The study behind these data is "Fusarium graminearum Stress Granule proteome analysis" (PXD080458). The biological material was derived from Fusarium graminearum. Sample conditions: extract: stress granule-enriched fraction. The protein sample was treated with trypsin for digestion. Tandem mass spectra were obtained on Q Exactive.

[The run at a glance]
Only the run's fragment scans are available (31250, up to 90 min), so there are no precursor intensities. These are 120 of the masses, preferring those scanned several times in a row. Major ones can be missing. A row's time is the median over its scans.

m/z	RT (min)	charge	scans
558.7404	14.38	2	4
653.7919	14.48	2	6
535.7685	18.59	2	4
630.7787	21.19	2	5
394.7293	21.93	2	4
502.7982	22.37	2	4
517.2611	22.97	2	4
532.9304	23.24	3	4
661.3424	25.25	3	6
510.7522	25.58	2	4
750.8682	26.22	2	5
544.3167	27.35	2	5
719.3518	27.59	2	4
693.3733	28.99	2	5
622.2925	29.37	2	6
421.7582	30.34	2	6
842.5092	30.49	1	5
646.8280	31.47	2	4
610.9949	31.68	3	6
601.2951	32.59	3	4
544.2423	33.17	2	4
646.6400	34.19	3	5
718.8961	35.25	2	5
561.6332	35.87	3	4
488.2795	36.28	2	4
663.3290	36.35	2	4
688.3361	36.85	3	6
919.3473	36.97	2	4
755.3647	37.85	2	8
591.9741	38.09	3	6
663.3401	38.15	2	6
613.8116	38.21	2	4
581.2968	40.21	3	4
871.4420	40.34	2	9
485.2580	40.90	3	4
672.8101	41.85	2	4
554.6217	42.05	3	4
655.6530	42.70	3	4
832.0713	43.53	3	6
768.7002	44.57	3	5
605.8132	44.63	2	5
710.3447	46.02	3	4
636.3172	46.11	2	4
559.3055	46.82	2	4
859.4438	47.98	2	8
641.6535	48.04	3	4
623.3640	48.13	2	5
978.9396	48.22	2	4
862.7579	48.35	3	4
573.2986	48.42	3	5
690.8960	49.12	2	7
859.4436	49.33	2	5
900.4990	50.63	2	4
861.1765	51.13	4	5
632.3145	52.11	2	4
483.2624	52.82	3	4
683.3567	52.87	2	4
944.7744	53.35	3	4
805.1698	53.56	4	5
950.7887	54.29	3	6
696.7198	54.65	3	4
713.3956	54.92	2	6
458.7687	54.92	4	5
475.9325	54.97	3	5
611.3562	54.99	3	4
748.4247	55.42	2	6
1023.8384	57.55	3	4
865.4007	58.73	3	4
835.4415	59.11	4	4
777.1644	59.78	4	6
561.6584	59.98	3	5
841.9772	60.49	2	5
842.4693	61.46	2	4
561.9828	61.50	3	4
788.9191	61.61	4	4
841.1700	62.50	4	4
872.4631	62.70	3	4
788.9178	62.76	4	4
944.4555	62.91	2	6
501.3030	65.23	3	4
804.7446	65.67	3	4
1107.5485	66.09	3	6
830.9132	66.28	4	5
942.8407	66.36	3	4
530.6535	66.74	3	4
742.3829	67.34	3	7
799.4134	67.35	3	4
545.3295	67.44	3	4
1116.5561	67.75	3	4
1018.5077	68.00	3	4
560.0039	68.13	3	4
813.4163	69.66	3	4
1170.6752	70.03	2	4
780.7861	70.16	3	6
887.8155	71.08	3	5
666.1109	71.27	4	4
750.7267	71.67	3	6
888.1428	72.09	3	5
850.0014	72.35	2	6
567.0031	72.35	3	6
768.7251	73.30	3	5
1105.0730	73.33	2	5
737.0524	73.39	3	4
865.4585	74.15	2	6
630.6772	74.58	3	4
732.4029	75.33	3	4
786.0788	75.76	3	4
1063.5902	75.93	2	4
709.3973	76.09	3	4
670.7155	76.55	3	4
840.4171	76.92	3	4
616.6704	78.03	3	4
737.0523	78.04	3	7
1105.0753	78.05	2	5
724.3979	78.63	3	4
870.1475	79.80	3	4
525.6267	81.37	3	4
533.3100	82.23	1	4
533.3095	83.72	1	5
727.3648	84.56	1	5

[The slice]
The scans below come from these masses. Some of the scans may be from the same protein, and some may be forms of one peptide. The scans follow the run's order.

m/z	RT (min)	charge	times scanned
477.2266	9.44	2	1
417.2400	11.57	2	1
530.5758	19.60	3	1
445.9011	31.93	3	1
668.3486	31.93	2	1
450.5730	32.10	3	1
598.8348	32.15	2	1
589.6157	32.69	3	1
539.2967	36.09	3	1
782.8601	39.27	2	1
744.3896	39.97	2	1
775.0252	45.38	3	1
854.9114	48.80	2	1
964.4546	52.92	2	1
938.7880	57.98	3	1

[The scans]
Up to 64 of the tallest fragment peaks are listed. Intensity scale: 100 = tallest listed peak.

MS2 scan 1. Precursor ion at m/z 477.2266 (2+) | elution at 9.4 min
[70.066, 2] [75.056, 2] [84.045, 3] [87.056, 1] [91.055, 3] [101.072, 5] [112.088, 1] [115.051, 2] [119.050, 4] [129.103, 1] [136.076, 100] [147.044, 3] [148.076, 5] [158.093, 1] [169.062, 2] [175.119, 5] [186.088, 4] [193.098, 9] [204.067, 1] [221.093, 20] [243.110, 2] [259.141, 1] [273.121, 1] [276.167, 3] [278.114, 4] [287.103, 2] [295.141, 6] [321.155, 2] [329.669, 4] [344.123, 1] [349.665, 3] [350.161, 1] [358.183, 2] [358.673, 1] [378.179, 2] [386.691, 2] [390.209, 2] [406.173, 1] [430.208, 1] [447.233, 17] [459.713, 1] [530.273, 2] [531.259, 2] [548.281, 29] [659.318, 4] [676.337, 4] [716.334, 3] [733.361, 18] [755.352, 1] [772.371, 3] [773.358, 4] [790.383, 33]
Likeliest peptide: YGGQTGNTR
Est. probability: 99%
Other contenders: none
From: Uncharacterized protein (FUG_LOCUS511764, A0A2H3H8F8, Gibberella zeae)
Ions assigned:
m/z 84.05: imm Q-NH3
m/z 87.06: imm N
m/z 101.07: imm Q
m/z 112.09: imm R-NH3
m/z 115.05: int GG
m/z 136.08: imm Y
m/z 158.09: y1-NH3
m/z 175.12: y1
m/z 186.09: int GQ
m/z 193.10: a2
m/z 221.09: b2
m/z 243.11: int GGQ
m/z 259.14: y2-NH3
m/z 273.12: int TGN
m/z 276.17: y2
m/z 278.11: b3
m/z 329.67: y6-H2O^2+
m/z 358.18: y7-H2O^2+
m/z 358.67: y7-NH3^2+
m/z 378.18: a4
m/z 386.69: y8-H2O^2+
m/z 390.21: y3
m/z 406.17: b4
m/z 430.21: y4-NH3
m/z 447.23: y4
m/z 530.27: y5-H2O
m/z 548.28: y5
m/z 659.32: y6-NH3
m/z 676.34: y6
m/z 716.33: y7-NH3
m/z 733.36: y7
m/z 772.37: y8-H2O
m/z 773.36: y8-NH3
m/z 790.38: y8

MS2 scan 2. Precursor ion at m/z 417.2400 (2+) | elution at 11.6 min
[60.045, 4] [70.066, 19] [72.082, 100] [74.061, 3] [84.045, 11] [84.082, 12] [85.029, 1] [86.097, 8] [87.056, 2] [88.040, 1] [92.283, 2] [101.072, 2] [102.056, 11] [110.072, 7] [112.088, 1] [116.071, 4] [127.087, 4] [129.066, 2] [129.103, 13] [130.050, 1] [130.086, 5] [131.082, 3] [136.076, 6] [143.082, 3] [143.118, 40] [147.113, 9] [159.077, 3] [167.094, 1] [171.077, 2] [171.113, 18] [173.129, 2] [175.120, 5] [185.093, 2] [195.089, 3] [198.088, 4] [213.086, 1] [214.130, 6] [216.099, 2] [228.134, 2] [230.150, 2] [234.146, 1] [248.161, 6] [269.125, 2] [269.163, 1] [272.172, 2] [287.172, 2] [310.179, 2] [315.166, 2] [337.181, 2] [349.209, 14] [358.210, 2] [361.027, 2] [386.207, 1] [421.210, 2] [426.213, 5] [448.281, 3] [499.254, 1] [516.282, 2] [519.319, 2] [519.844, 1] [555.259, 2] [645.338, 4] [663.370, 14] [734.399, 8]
Likeliest peptide: VAGSAVTTK
Est. probability: 99%
Other contenders: none
From: dihydroneopterin aldolase (FG00526.1, I1RAJ6, Gibberella zeae)
Ions assigned:
m/z 60.05: imm S
m/z 72.08: imm V
m/z 74.06: imm T
m/z 84.08: imm K-NH3
m/z 101.07: int AG-CO
m/z 129.07: int AG
m/z 129.10: y1-H2O
m/z 130.09: y1-NH3
m/z 131.08: int SA-CO
m/z 143.12: a2
m/z 147.11: y1
m/z 159.08: int SA
m/z 171.11: b2
m/z 198.09: int AGS-H2O
m/z 216.10: int AGS
m/z 228.13: b3
m/z 230.15: y2-H2O
m/z 248.16: y2
m/z 287.17: a4
m/z 315.17: b4
m/z 349.21: y3
m/z 358.21: a5
m/z 386.21: b5
m/z 448.28: y4
m/z 519.32: y5
m/z 663.37: y7
m/z 734.40: y8

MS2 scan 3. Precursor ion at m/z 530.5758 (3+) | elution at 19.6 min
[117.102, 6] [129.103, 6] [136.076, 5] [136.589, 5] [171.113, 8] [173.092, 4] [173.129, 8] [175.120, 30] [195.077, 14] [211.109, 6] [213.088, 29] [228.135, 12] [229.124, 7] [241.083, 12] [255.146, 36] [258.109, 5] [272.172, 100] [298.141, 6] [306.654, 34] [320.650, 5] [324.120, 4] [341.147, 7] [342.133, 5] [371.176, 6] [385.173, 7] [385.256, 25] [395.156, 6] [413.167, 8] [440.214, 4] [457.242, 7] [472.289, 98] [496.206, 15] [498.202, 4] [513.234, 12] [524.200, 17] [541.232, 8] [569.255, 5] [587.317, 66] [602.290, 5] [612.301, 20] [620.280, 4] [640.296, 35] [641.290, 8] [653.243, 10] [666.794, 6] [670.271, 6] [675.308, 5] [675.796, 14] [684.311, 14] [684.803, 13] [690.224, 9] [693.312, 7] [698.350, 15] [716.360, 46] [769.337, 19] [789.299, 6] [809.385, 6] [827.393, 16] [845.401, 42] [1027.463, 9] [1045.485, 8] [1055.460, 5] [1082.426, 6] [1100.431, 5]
Likeliest peptide: unassigned

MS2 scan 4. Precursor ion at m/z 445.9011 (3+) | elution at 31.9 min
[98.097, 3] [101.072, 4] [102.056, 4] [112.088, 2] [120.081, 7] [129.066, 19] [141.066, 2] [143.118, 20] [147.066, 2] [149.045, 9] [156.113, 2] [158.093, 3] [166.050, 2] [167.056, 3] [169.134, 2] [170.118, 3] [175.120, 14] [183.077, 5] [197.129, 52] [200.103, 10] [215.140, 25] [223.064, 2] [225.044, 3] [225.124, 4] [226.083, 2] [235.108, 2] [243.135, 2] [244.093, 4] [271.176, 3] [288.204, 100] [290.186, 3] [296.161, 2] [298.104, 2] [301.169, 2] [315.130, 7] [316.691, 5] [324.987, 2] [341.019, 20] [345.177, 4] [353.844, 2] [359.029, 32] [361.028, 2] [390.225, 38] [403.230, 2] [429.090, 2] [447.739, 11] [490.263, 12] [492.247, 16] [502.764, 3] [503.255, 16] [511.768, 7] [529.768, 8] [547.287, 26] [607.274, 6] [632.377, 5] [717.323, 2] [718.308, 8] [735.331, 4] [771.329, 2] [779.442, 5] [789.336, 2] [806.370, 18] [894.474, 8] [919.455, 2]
Likeliest peptide: EIAQEFKSDLR
Est. probability: 99%
Other contenders: none
From: a variant or close relative of Histone H3 (HHT1, Q4IER8, Gibberella zeae)
Ions assigned:
m/z 101.07: imm Q
m/z 102.06: a1
m/z 112.09: imm R-NH3
m/z 120.08: imm F
m/z 158.09: y1-NH3
m/z 175.12: y1
m/z 200.10: int AQ
m/z 215.14: a2
m/z 225.12: b2-H2O
m/z 243.14: b2
m/z 271.18: y2-NH3
m/z 288.20: y2
m/z 296.16: b3-H2O
m/z 301.17: y5-NH3^2+
m/z 403.23: y3
m/z 447.74: y7^2+
m/z 490.26: y4
m/z 492.25: int EFKS
m/z 502.76: y8-H2O^2+
m/z 503.26: y8-NH3^2+
m/z 511.77: y8^2+
m/z 547.29: y9^2+
m/z 894.47: y7

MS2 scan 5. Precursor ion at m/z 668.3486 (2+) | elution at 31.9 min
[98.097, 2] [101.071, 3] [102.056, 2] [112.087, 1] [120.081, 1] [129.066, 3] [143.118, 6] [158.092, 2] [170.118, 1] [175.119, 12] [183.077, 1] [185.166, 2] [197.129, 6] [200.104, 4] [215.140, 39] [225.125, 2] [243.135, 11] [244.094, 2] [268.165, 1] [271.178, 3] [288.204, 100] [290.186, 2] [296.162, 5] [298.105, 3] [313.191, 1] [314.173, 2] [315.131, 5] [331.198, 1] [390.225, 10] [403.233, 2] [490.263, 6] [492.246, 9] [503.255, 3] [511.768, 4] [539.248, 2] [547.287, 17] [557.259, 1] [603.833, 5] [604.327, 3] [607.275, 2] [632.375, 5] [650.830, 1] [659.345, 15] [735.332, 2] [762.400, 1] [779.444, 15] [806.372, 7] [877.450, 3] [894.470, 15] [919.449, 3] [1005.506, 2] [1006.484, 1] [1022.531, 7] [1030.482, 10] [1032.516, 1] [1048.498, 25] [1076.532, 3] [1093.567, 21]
The same neutral mass as scan 4, in a different charge state and at about the same time. Recurring here: scan 4's b2, y1, y2, y3, y4, y7, y8^2+ and y9^2+.
Likeliest peptide: EIAQEFKSDLR
Est. probability: 99%
Other contenders: none
From: a variant or close relative of Histone H3 (HHT1, Q4IER8, Gibberella zeae)
Ions assigned:
m/z 101.07: imm Q
m/z 102.06: a1
m/z 112.09: imm R-NH3
m/z 120.08: imm F
m/z 158.09: y1-NH3
m/z 175.12: y1
m/z 200.10: int AQ
m/z 215.14: a2
m/z 225.13: b2-H2O
m/z 243.14: b2
m/z 271.18: y2-NH3
m/z 288.20: y2
m/z 296.16: b3-H2O
m/z 313.19: int IAQ
m/z 314.17: b3
m/z 403.23: y3
m/z 490.26: y4
m/z 492.25: int EFKS
m/z 503.26: y8-NH3^2+
m/z 511.77: y8^2+
m/z 547.29: y9^2+
m/z 603.83: y10^2+
m/z 659.35: precursor-H2O^2+
m/z 877.45: y7-NH3
m/z 894.47: y7
m/z 1005.51: y8-NH3
m/z 1022.53: y8
m/z 1030.48: b9-H2O
m/z 1048.50: b9
m/z 1076.53: y9-NH3
m/z 1093.57: y9

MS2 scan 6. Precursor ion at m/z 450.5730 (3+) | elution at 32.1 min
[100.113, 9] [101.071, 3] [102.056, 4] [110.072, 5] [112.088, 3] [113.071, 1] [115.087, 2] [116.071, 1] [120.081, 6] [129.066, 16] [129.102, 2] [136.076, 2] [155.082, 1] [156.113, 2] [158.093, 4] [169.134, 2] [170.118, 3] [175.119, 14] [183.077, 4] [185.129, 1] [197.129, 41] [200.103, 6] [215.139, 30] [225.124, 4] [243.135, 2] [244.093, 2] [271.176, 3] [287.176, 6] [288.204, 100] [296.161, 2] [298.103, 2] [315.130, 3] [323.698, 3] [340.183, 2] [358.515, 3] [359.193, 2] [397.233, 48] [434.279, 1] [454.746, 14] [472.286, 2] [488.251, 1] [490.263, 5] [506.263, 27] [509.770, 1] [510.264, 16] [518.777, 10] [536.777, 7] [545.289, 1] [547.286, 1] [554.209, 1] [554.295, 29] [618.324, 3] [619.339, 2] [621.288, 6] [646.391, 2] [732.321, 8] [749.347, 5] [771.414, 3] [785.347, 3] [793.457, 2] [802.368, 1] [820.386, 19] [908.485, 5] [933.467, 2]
Likeliest peptide: EIAQDFK[+28.0313]SDLR
Est. probability: 90%
Other contenders: none
From: Histone H3 (HHT1, Q4IER8, Gibberella zeae)
Ions assigned:
m/z 101.07: imm Q
m/z 102.06: a1
m/z 112.09: imm R-NH3
m/z 120.08: imm F
m/z 158.09: y1-NH3
m/z 175.12: y1
m/z 185.13: int IA
m/z 200.10: int AQ
m/z 215.14: a2
m/z 225.12: b2-H2O
m/z 243.14: b2
m/z 244.09: int QD
m/z 271.18: y2-NH3
m/z 288.20: y2
m/z 296.16: b3-H2O
m/z 315.13: int AQD
m/z 323.70: y5^2+
m/z 359.19: int K[+28.0313]SD
m/z 397.23: y6^2+
m/z 454.75: y7^2+
m/z 490.26: y4
m/z 506.26: int DFK[+28.0313]S
m/z 509.77: y8-H2O^2+
m/z 510.26: y8-NH3^2+
m/z 518.78: y8^2+
m/z 545.29: y9-H2O^2+
m/z 547.29: int QDFK[+28.0313]
m/z 554.30: y9^2+
m/z 646.39: y5
m/z 793.46: y6
m/z 908.49: y7

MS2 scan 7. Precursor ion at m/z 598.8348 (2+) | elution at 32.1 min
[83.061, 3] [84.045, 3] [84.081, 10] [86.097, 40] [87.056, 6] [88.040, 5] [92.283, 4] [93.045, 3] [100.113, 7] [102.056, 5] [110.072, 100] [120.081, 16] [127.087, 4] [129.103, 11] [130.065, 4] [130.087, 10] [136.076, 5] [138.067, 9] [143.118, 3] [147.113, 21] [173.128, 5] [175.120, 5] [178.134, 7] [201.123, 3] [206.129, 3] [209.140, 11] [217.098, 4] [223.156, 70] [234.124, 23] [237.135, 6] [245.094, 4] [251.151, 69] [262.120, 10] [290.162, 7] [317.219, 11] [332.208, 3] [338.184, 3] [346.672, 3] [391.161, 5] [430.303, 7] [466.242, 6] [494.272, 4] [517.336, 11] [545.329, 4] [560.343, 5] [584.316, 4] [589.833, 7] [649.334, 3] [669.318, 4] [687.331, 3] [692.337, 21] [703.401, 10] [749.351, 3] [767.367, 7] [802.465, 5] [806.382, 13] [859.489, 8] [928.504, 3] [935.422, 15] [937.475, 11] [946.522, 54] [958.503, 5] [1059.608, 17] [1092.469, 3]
Likeliest peptide: HLSGVGESLGIK
Est. probability: 99%
Other contenders: none
From: Uncharacterized protein (FUG_LOCUS511764, A0A2H3H8F8, Gibberella zeae)
Ions assigned:
m/z 84.05: imm E-H2O
m/z 84.08: imm K-NH3
m/z 86.10: imm L/I
m/z 102.06: imm E
m/z 110.07: imm H
m/z 129.10: y1-H2O
m/z 130.09: y1-NH3
m/z 147.11: y1
m/z 173.13: int LS-CO
m/z 201.12: int LS
m/z 223.16: a2
m/z 251.15: b2
m/z 317.22: y3
m/z 338.18: b3
m/z 430.30: y4
m/z 494.27: b5
m/z 517.34: y5
m/z 589.83: precursor-H2O^2+
m/z 703.40: y7
m/z 767.37: b8
m/z 802.47: y8
m/z 859.49: y9
m/z 928.50: y10-H2O
m/z 937.48: b10
m/z 946.52: y10
m/z 1059.61: y11
Looks chimeric with: NFENPESGFR (2+), giving y1 175.12, b2 262.12, b3 391.16, y4 466.24, y6 692.34, y7 806.38, y8 935.42

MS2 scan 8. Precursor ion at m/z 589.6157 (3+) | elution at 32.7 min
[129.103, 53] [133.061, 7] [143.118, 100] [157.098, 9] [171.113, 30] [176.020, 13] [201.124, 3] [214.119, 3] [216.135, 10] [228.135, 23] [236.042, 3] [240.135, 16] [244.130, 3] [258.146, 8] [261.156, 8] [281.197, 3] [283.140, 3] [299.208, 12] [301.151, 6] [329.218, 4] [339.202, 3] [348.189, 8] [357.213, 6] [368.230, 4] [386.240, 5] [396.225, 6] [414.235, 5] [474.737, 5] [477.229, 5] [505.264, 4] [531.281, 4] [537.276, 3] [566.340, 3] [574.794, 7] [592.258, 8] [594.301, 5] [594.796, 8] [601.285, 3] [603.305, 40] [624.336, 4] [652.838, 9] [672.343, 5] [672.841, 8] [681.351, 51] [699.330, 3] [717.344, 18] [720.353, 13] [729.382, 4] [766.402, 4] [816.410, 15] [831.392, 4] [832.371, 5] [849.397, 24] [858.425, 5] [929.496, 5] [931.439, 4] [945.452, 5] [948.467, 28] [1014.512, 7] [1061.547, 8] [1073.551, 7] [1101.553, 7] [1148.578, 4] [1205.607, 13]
Likeliest peptide: no confident match

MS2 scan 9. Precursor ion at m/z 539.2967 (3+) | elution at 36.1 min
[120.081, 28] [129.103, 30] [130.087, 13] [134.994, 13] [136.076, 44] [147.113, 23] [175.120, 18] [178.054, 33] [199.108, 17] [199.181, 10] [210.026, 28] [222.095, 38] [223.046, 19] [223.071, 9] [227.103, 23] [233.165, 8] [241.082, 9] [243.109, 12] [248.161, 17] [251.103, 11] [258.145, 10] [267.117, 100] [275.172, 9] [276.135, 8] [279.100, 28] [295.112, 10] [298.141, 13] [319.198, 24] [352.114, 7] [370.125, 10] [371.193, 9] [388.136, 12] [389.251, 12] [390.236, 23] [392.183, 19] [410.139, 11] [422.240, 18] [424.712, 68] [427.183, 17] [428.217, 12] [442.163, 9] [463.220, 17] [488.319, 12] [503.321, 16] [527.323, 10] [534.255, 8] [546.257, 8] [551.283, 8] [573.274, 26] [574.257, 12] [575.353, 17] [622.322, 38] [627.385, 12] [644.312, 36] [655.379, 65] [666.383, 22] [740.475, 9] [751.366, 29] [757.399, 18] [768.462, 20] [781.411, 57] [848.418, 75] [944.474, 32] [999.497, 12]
Likeliest peptide: KVAVEAGIPEAEFQK
Est. probability: 99%
Other contenders: none
From: Uncharacterized protein (FUG_LOCUS511764, A0A2H3H8F8, Gibberella zeae)
Ions assigned:
m/z 120.08: imm F
m/z 129.10: y1-H2O
m/z 130.09: y1-NH3
m/z 147.11: y1
m/z 258.15: y2-NH3
m/z 275.17: y2
m/z 298.14: int PEA
m/z 371.19: int AVEA
m/z 422.24: y3
m/z 424.71: y7^2+
m/z 427.18: int PEAE
m/z 527.32: b5
m/z 534.26: y4-NH3
m/z 551.28: y4
m/z 622.32: y5
m/z 627.39: a7
m/z 655.38: b7
m/z 751.37: y6
m/z 768.46: b8
m/z 848.42: y7
m/z 944.47: y8-NH3

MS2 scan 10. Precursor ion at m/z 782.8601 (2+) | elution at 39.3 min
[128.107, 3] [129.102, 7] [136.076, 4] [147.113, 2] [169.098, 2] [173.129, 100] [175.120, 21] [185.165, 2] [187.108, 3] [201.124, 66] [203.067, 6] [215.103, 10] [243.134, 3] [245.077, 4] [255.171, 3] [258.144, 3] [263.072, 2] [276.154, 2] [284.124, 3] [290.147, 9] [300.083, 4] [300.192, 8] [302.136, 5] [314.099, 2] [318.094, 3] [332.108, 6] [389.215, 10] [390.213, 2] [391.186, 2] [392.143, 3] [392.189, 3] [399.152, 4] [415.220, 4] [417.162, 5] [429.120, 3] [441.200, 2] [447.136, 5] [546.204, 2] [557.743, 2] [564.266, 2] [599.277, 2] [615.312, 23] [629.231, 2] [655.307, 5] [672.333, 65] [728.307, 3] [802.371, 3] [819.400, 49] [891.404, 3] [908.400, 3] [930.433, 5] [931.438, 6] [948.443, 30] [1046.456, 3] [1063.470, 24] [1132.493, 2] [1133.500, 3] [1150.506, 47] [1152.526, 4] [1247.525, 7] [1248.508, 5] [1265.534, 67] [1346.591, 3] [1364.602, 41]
Likeliest peptide: SIVDSDEFGPEVDR
Est. probability: 99%
Other contenders: none
From: Uncharacterized protein (FUG_LOCUS511764, A0A2H3H8F8, Gibberella zeae)
Ions assigned:
m/z 173.13: a2
m/z 175.12: y1
m/z 187.11: int VD-CO
m/z 201.12: b2
m/z 203.07: int DS
m/z 215.10: int VD
m/z 245.08: int DE
m/z 284.12: int GPE
m/z 290.15: y2
m/z 300.08: int DSD-H2O
m/z 300.19: b3
m/z 302.14: int VDS
m/z 314.10: int SDE-H2O
m/z 318.09: int DSD
m/z 332.11: int SDE
m/z 389.22: y3
m/z 392.14: int DEF
m/z 415.22: b4
m/z 417.16: int VDSD
m/z 441.20: int PEVD
m/z 447.14: int DSDE
m/z 615.31: y5
m/z 655.31: y6-NH3
m/z 672.33: y6
m/z 728.31: b7-H2O
m/z 802.37: y7-NH3
m/z 819.40: y7
m/z 930.43: y8-H2O
m/z 948.44: y8
m/z 1063.47: y9
m/z 1132.49: y10-H2O
m/z 1133.50: y10-H2O isotope
m/z 1150.51: y10
m/z 1247.53: y11-H2O
m/z 1248.51: y11-NH3
m/z 1265.53: y11
m/z 1346.59: y12-H2O
m/z 1364.60: y12

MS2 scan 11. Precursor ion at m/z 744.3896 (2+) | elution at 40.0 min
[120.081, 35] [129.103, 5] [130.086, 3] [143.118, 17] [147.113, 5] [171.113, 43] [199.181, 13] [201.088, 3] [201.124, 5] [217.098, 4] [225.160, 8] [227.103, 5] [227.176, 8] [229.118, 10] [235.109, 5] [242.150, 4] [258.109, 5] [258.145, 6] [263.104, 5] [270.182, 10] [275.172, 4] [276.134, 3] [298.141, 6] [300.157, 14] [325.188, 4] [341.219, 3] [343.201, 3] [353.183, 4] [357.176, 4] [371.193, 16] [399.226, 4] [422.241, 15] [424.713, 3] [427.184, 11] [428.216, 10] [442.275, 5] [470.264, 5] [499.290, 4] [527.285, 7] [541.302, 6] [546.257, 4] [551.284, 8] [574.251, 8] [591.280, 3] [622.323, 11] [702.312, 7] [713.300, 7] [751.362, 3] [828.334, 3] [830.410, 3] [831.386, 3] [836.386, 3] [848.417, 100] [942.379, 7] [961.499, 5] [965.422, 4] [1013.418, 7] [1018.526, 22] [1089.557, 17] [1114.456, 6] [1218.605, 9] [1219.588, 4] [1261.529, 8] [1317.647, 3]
Compared with scan 9, this peptide measures about 128.10 Da lighter. Recurring here: that scan's y1, y2, y3, y4, y5, y6, y7 and y7^2+. Shifted by that mass: scan 9's b5 to 399.23 (b4 here), b7 to 527.29 (b6 here).
Likeliest peptide: VAVEAGIPEAEFQK
Est. probability: 99%
Other contenders: none
From: Uncharacterized protein (FUG_LOCUS511764, A0A2H3H8F8, Gibberella zeae)
Ions assigned:
m/z 120.08: imm F
m/z 129.10: y1-H2O
m/z 130.09: y1-NH3
m/z 143.12: a2
m/z 147.11: y1
m/z 171.11: b2
m/z 201.09: int EA
m/z 201.12: int VE-CO
m/z 227.10: int PE
m/z 229.12: int VE
m/z 242.15: int AGI
m/z 258.11: int EAG
m/z 258.15: y2-NH3
m/z 270.18: b3
m/z 275.17: y2
m/z 276.13: int FQ
m/z 298.14: int PEA
m/z 300.16: int AVE
m/z 357.18: int VEAG
m/z 371.19: int AVEA
m/z 399.23: b4
m/z 422.24: y3
m/z 424.71: y7^2+
m/z 427.18: int PEAE
m/z 470.26: b5
m/z 499.29: a6
m/z 527.29: b6
m/z 551.28: y4
m/z 574.25: int PEAEF
m/z 622.32: y5
m/z 702.31: int PEAEFQ
m/z 751.36: y6
m/z 830.41: y7-H2O
m/z 831.39: y7-NH3
m/z 848.42: y7
m/z 961.50: y8
m/z 1018.53: y9
m/z 1089.56: y10
m/z 1218.61: y11
Looks chimeric with: IIFTANDGSC[+57.0215]SFR (2+), giving b2 227.18, y7 828.33, y8 942.38, y9 1013.42, y10 1114.46, y11 1261.53

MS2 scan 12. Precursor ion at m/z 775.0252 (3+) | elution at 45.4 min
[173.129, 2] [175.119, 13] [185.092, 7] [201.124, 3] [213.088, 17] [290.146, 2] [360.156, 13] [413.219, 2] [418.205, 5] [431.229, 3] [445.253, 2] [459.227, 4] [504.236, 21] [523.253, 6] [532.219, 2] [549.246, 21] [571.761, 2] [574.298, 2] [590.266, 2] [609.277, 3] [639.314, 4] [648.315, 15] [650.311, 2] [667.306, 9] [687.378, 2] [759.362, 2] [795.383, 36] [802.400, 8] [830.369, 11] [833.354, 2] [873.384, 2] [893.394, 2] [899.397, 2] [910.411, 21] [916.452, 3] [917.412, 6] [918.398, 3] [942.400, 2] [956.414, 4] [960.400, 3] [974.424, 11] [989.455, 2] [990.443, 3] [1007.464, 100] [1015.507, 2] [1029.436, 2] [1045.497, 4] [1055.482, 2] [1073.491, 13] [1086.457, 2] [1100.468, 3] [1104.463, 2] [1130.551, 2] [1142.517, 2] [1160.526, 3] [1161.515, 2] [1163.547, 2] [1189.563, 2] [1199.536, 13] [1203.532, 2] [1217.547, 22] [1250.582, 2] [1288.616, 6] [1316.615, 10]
Likeliest peptide: LSEEAHYSGVSGVPDFVMQDR
Est. probability: 99%
Other contenders: none
From: Uncharacterized protein (FUG_LOCUS511764, A0A2H3H8F8, Gibberella zeae)
Ions assigned:
m/z 173.13: a2
m/z 175.12: y1
m/z 185.09: int PD-CO
m/z 201.12: b2
m/z 213.09: int PD
m/z 290.15: y2
m/z 360.16: int PDF
m/z 418.21: y3
m/z 459.23: int VPDF
m/z 504.24: y8^2+
m/z 532.22: y4-NH3
m/z 549.25: y4
m/z 571.76: b11-H2O^2+
m/z 590.27: int PDFVM
m/z 609.28: b12^2+
m/z 639.31: a6
m/z 648.32: y5
m/z 667.31: b6
m/z 795.38: y6
m/z 830.37: b7
m/z 899.40: b8-H2O
m/z 910.41: y7
m/z 956.41: b9-H2O
m/z 974.42: b9
m/z 989.46: y8-H2O
m/z 990.44: y8-NH3
m/z 1007.46: y8
m/z 1045.50: a10
m/z 1055.48: b10-H2O
m/z 1073.49: b10
m/z 1142.52: b11-H2O
m/z 1160.53: b11
m/z 1163.55: y10
m/z 1199.54: b12-H2O
m/z 1217.55: b12
m/z 1250.58: y11
m/z 1288.62: a13
m/z 1316.62: b13

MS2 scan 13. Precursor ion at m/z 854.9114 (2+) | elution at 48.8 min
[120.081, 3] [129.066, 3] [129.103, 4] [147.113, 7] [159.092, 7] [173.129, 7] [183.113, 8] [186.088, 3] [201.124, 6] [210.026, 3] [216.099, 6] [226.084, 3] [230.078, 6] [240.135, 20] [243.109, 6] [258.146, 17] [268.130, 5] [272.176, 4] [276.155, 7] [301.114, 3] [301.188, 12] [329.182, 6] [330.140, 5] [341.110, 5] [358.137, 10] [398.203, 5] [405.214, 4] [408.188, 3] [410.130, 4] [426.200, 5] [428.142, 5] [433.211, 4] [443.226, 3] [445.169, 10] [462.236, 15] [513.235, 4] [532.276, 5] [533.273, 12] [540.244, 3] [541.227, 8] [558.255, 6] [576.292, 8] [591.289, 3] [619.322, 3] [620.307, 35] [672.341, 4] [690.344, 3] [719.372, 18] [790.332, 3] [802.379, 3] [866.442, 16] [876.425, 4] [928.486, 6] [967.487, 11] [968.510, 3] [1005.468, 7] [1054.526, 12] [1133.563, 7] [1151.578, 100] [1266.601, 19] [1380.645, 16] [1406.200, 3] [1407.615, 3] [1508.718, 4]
Likeliest peptide: LSGANDPSTFVSAWEK
Est. probability: 99%
Other contenders: none
From: Uncharacterized protein (FUG_LOCUS511764, A0A2H3H8F8, Gibberella zeae)
Ions assigned:
m/z 120.08: imm F
m/z 129.07: int GA
m/z 129.10: y1-H2O
m/z 147.11: y1
m/z 159.09: imm W
m/z 173.13: a2
m/z 183.11: b2-H2O
m/z 186.09: int AN
m/z 201.12: b2
m/z 216.10: int SGA
m/z 230.08: int ND
m/z 240.14: b3-H2O
m/z 243.11: int GAN
m/z 258.15: b3
m/z 276.16: y2
m/z 301.11: int AND
m/z 301.19: a4
m/z 329.18: b4
m/z 330.14: int SGAN
m/z 358.14: int GAND
m/z 405.21: int FVSA
m/z 426.20: b5-NH3
m/z 433.21: int PSTF
m/z 443.23: b5
m/z 462.24: y3
m/z 532.28: int PSTFV
m/z 533.27: y4
m/z 540.24: b6-H2O
m/z 541.23: b6-NH3
m/z 558.26: b6
m/z 576.29: y10^2+
m/z 620.31: y5
m/z 719.37: y6
m/z 866.44: y7
m/z 967.49: y8
m/z 1054.53: y9
m/z 1133.56: y10-H2O
m/z 1151.58: y10
m/z 1266.60: y11
m/z 1380.65: y12
m/z 1508.72: y14

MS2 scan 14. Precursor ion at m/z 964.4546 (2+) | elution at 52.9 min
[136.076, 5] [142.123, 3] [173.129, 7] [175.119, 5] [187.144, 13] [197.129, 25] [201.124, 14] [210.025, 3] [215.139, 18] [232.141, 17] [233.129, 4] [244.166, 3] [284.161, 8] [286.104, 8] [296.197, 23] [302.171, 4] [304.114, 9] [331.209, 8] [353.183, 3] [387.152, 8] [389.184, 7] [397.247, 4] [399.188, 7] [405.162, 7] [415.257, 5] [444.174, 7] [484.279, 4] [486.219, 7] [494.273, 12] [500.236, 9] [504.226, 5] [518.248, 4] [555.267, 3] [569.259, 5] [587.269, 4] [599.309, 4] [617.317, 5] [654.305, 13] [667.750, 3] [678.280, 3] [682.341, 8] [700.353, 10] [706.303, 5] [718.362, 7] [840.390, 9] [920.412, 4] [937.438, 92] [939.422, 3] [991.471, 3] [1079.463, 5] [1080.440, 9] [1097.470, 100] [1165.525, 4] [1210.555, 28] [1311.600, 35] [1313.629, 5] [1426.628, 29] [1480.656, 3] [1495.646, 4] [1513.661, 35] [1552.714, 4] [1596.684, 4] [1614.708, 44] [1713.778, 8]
Likeliest peptide: ITVTSDTIC[+57.0215]PWC[+57.0215]YVGR
Est. probability: 99%
Other contenders: none
From: Uncharacterized protein (FUG_LOCUS511764, A0A2H3H8F8, Gibberella zeae)
Ions assigned:
m/z 136.08: imm Y
m/z 173.13: int TV-CO
m/z 175.12: y1
m/z 187.14: a2
m/z 197.13: b2-H2O
m/z 201.12: int TV
m/z 215.14: b2
m/z 232.14: y2
m/z 284.16: int TVT-H2O
m/z 286.10: int TSD-H2O
m/z 296.20: b3-H2O
m/z 302.17: int TVT
m/z 304.11: int TSD
m/z 331.21: y3
m/z 397.25: b4-H2O
m/z 405.16: int TSDT
m/z 415.26: b4
m/z 444.17: int C[+57.0215]PW
m/z 484.28: b5-H2O
m/z 494.27: y4
m/z 599.31: b6-H2O
m/z 617.32: b6
m/z 654.31: y5
m/z 700.35: b7-H2O
m/z 706.30: int PWC[+57.0215]YV
m/z 718.36: b7
m/z 840.39: y6
m/z 920.41: y7-NH3
m/z 937.44: y7
m/z 991.47: b9
m/z 1080.44: y8-NH3
m/z 1097.47: y8
m/z 1210.56: y9
m/z 1311.60: y10
m/z 1426.63: y11
m/z 1495.65: y12-H2O
m/z 1513.66: y12
m/z 1596.68: y13-H2O
m/z 1614.71: y13
m/z 1713.78: y14

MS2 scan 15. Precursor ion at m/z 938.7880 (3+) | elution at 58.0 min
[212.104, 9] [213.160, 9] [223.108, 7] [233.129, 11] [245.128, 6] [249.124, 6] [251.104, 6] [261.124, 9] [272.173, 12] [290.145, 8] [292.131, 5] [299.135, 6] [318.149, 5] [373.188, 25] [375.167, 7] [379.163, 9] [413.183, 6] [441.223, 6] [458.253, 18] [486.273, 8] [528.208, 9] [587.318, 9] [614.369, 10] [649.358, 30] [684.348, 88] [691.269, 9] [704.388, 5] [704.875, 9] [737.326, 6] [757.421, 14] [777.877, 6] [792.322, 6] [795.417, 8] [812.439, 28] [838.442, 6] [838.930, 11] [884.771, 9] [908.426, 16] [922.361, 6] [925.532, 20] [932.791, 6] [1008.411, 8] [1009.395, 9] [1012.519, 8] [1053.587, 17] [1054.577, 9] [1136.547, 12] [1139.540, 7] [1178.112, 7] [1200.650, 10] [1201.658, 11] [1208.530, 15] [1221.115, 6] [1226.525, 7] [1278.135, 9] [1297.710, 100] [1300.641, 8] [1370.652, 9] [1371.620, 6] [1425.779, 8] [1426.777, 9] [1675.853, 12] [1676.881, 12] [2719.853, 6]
Likeliest peptide: YPNSNDTFSISYQPFQLKPEWPR
Est. probability: 99%
Other contenders: none
From: Uncharacterized protein (FUG_LOCUS511764, A0A2H3H8F8, Gibberella zeae)
Ions assigned:
m/z 212.10: int PN
m/z 223.11: int SY-CO
m/z 233.13: a2
m/z 245.13: int PF
m/z 249.12: int TF
m/z 251.10: int SY
m/z 261.12: b2
m/z 272.17: y2
m/z 292.13: int YQ
m/z 299.14: int PNS
m/z 373.19: int QPF
m/z 375.17: b3
m/z 379.16: int SYQ
m/z 413.18: int PEW
m/z 441.22: y3-NH3
m/z 458.25: y3
m/z 486.27: int PFQL
m/z 528.21: int PNSND
m/z 614.37: int PFQLK
m/z 649.36: y10^2+
m/z 684.35: y5
m/z 691.27: b6
m/z 704.39: y11-H2O^2+
m/z 704.88: y11-NH3^2+
m/z 792.32: b7
m/z 795.42: y6-NH3
m/z 812.44: y6
m/z 838.44: y13^2+
m/z 922.36: b8-NH3
m/z 925.53: y7
m/z 932.79: precursor-H2O^3+
m/z 1008.41: b9-H2O
m/z 1009.40: b9-NH3
m/z 1053.59: y8
m/z 1200.65: y9
m/z 1201.66: y9 isotope
m/z 1208.53: b11-H2O
m/z 1226.53: b11
m/z 1297.71: y10
m/z 1425.78: y11
m/z 1426.78: y11 isotope
m/z 1675.85: y13

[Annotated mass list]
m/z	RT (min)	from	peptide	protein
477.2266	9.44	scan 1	YGGQTGNTR	Uncharacterized protein (A0A2H3H8F8)
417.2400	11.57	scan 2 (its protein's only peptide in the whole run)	VAGSAVTTK	dihydroneopterin aldolase (I1RAJ6) (rests on one peptide)
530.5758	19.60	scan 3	unknown	-
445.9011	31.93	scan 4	EIAQEFKSDLR	a variant or close relative of HHT1
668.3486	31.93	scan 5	EIAQEFKSDLR	a variant or close relative of HHT1
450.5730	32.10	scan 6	EIAQDFK[+28.0313]SDLR	HHT1
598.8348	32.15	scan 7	HLSGVGESLGIK	Uncharacterized protein (A0A2H3H8F8)
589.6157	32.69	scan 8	unknown	-
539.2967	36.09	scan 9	KVAVEAGIPEAEFQK	Uncharacterized protein (A0A2H3H8F8)
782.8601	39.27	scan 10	SIVDSDEFGPEVDR	Uncharacterized protein (A0A2H3H8F8)
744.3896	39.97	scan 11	VAVEAGIPEAEFQK	Uncharacterized protein (A0A2H3H8F8)
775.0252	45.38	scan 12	LSEEAHYSGVSGVPDFVMQDR	Uncharacterized protein (A0A2H3H8F8)
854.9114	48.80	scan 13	LSGANDPSTFVSAWEK	Uncharacterized protein (A0A2H3H8F8)
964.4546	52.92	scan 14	ITVTSDTIC[+57.0215]PWC[+57.0215]YVGR	Uncharacterized protein (A0A2H3H8F8)
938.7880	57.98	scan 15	YPNSNDTFSISYQPFQLKPEWPR	Uncharacterized protein (A0A2H3H8F8)

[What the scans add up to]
- Scans 1, 7, 9, 10, 11, 12, 13, 14 and 15: 9 peptides of Uncharacterized protein (FUG_LOCUS511764, A0A2H3H8F8, Gibberella zeae). These scans cover residues 6-21, 35-57, 84-95, 98-106, 149-198 and 201-216 of its 223 residues.
- Scans 4, 5 and 6: 2 peptides of Histone H3 (HHT1, Q4IER8, Gibberella zeae) or of its close relatives.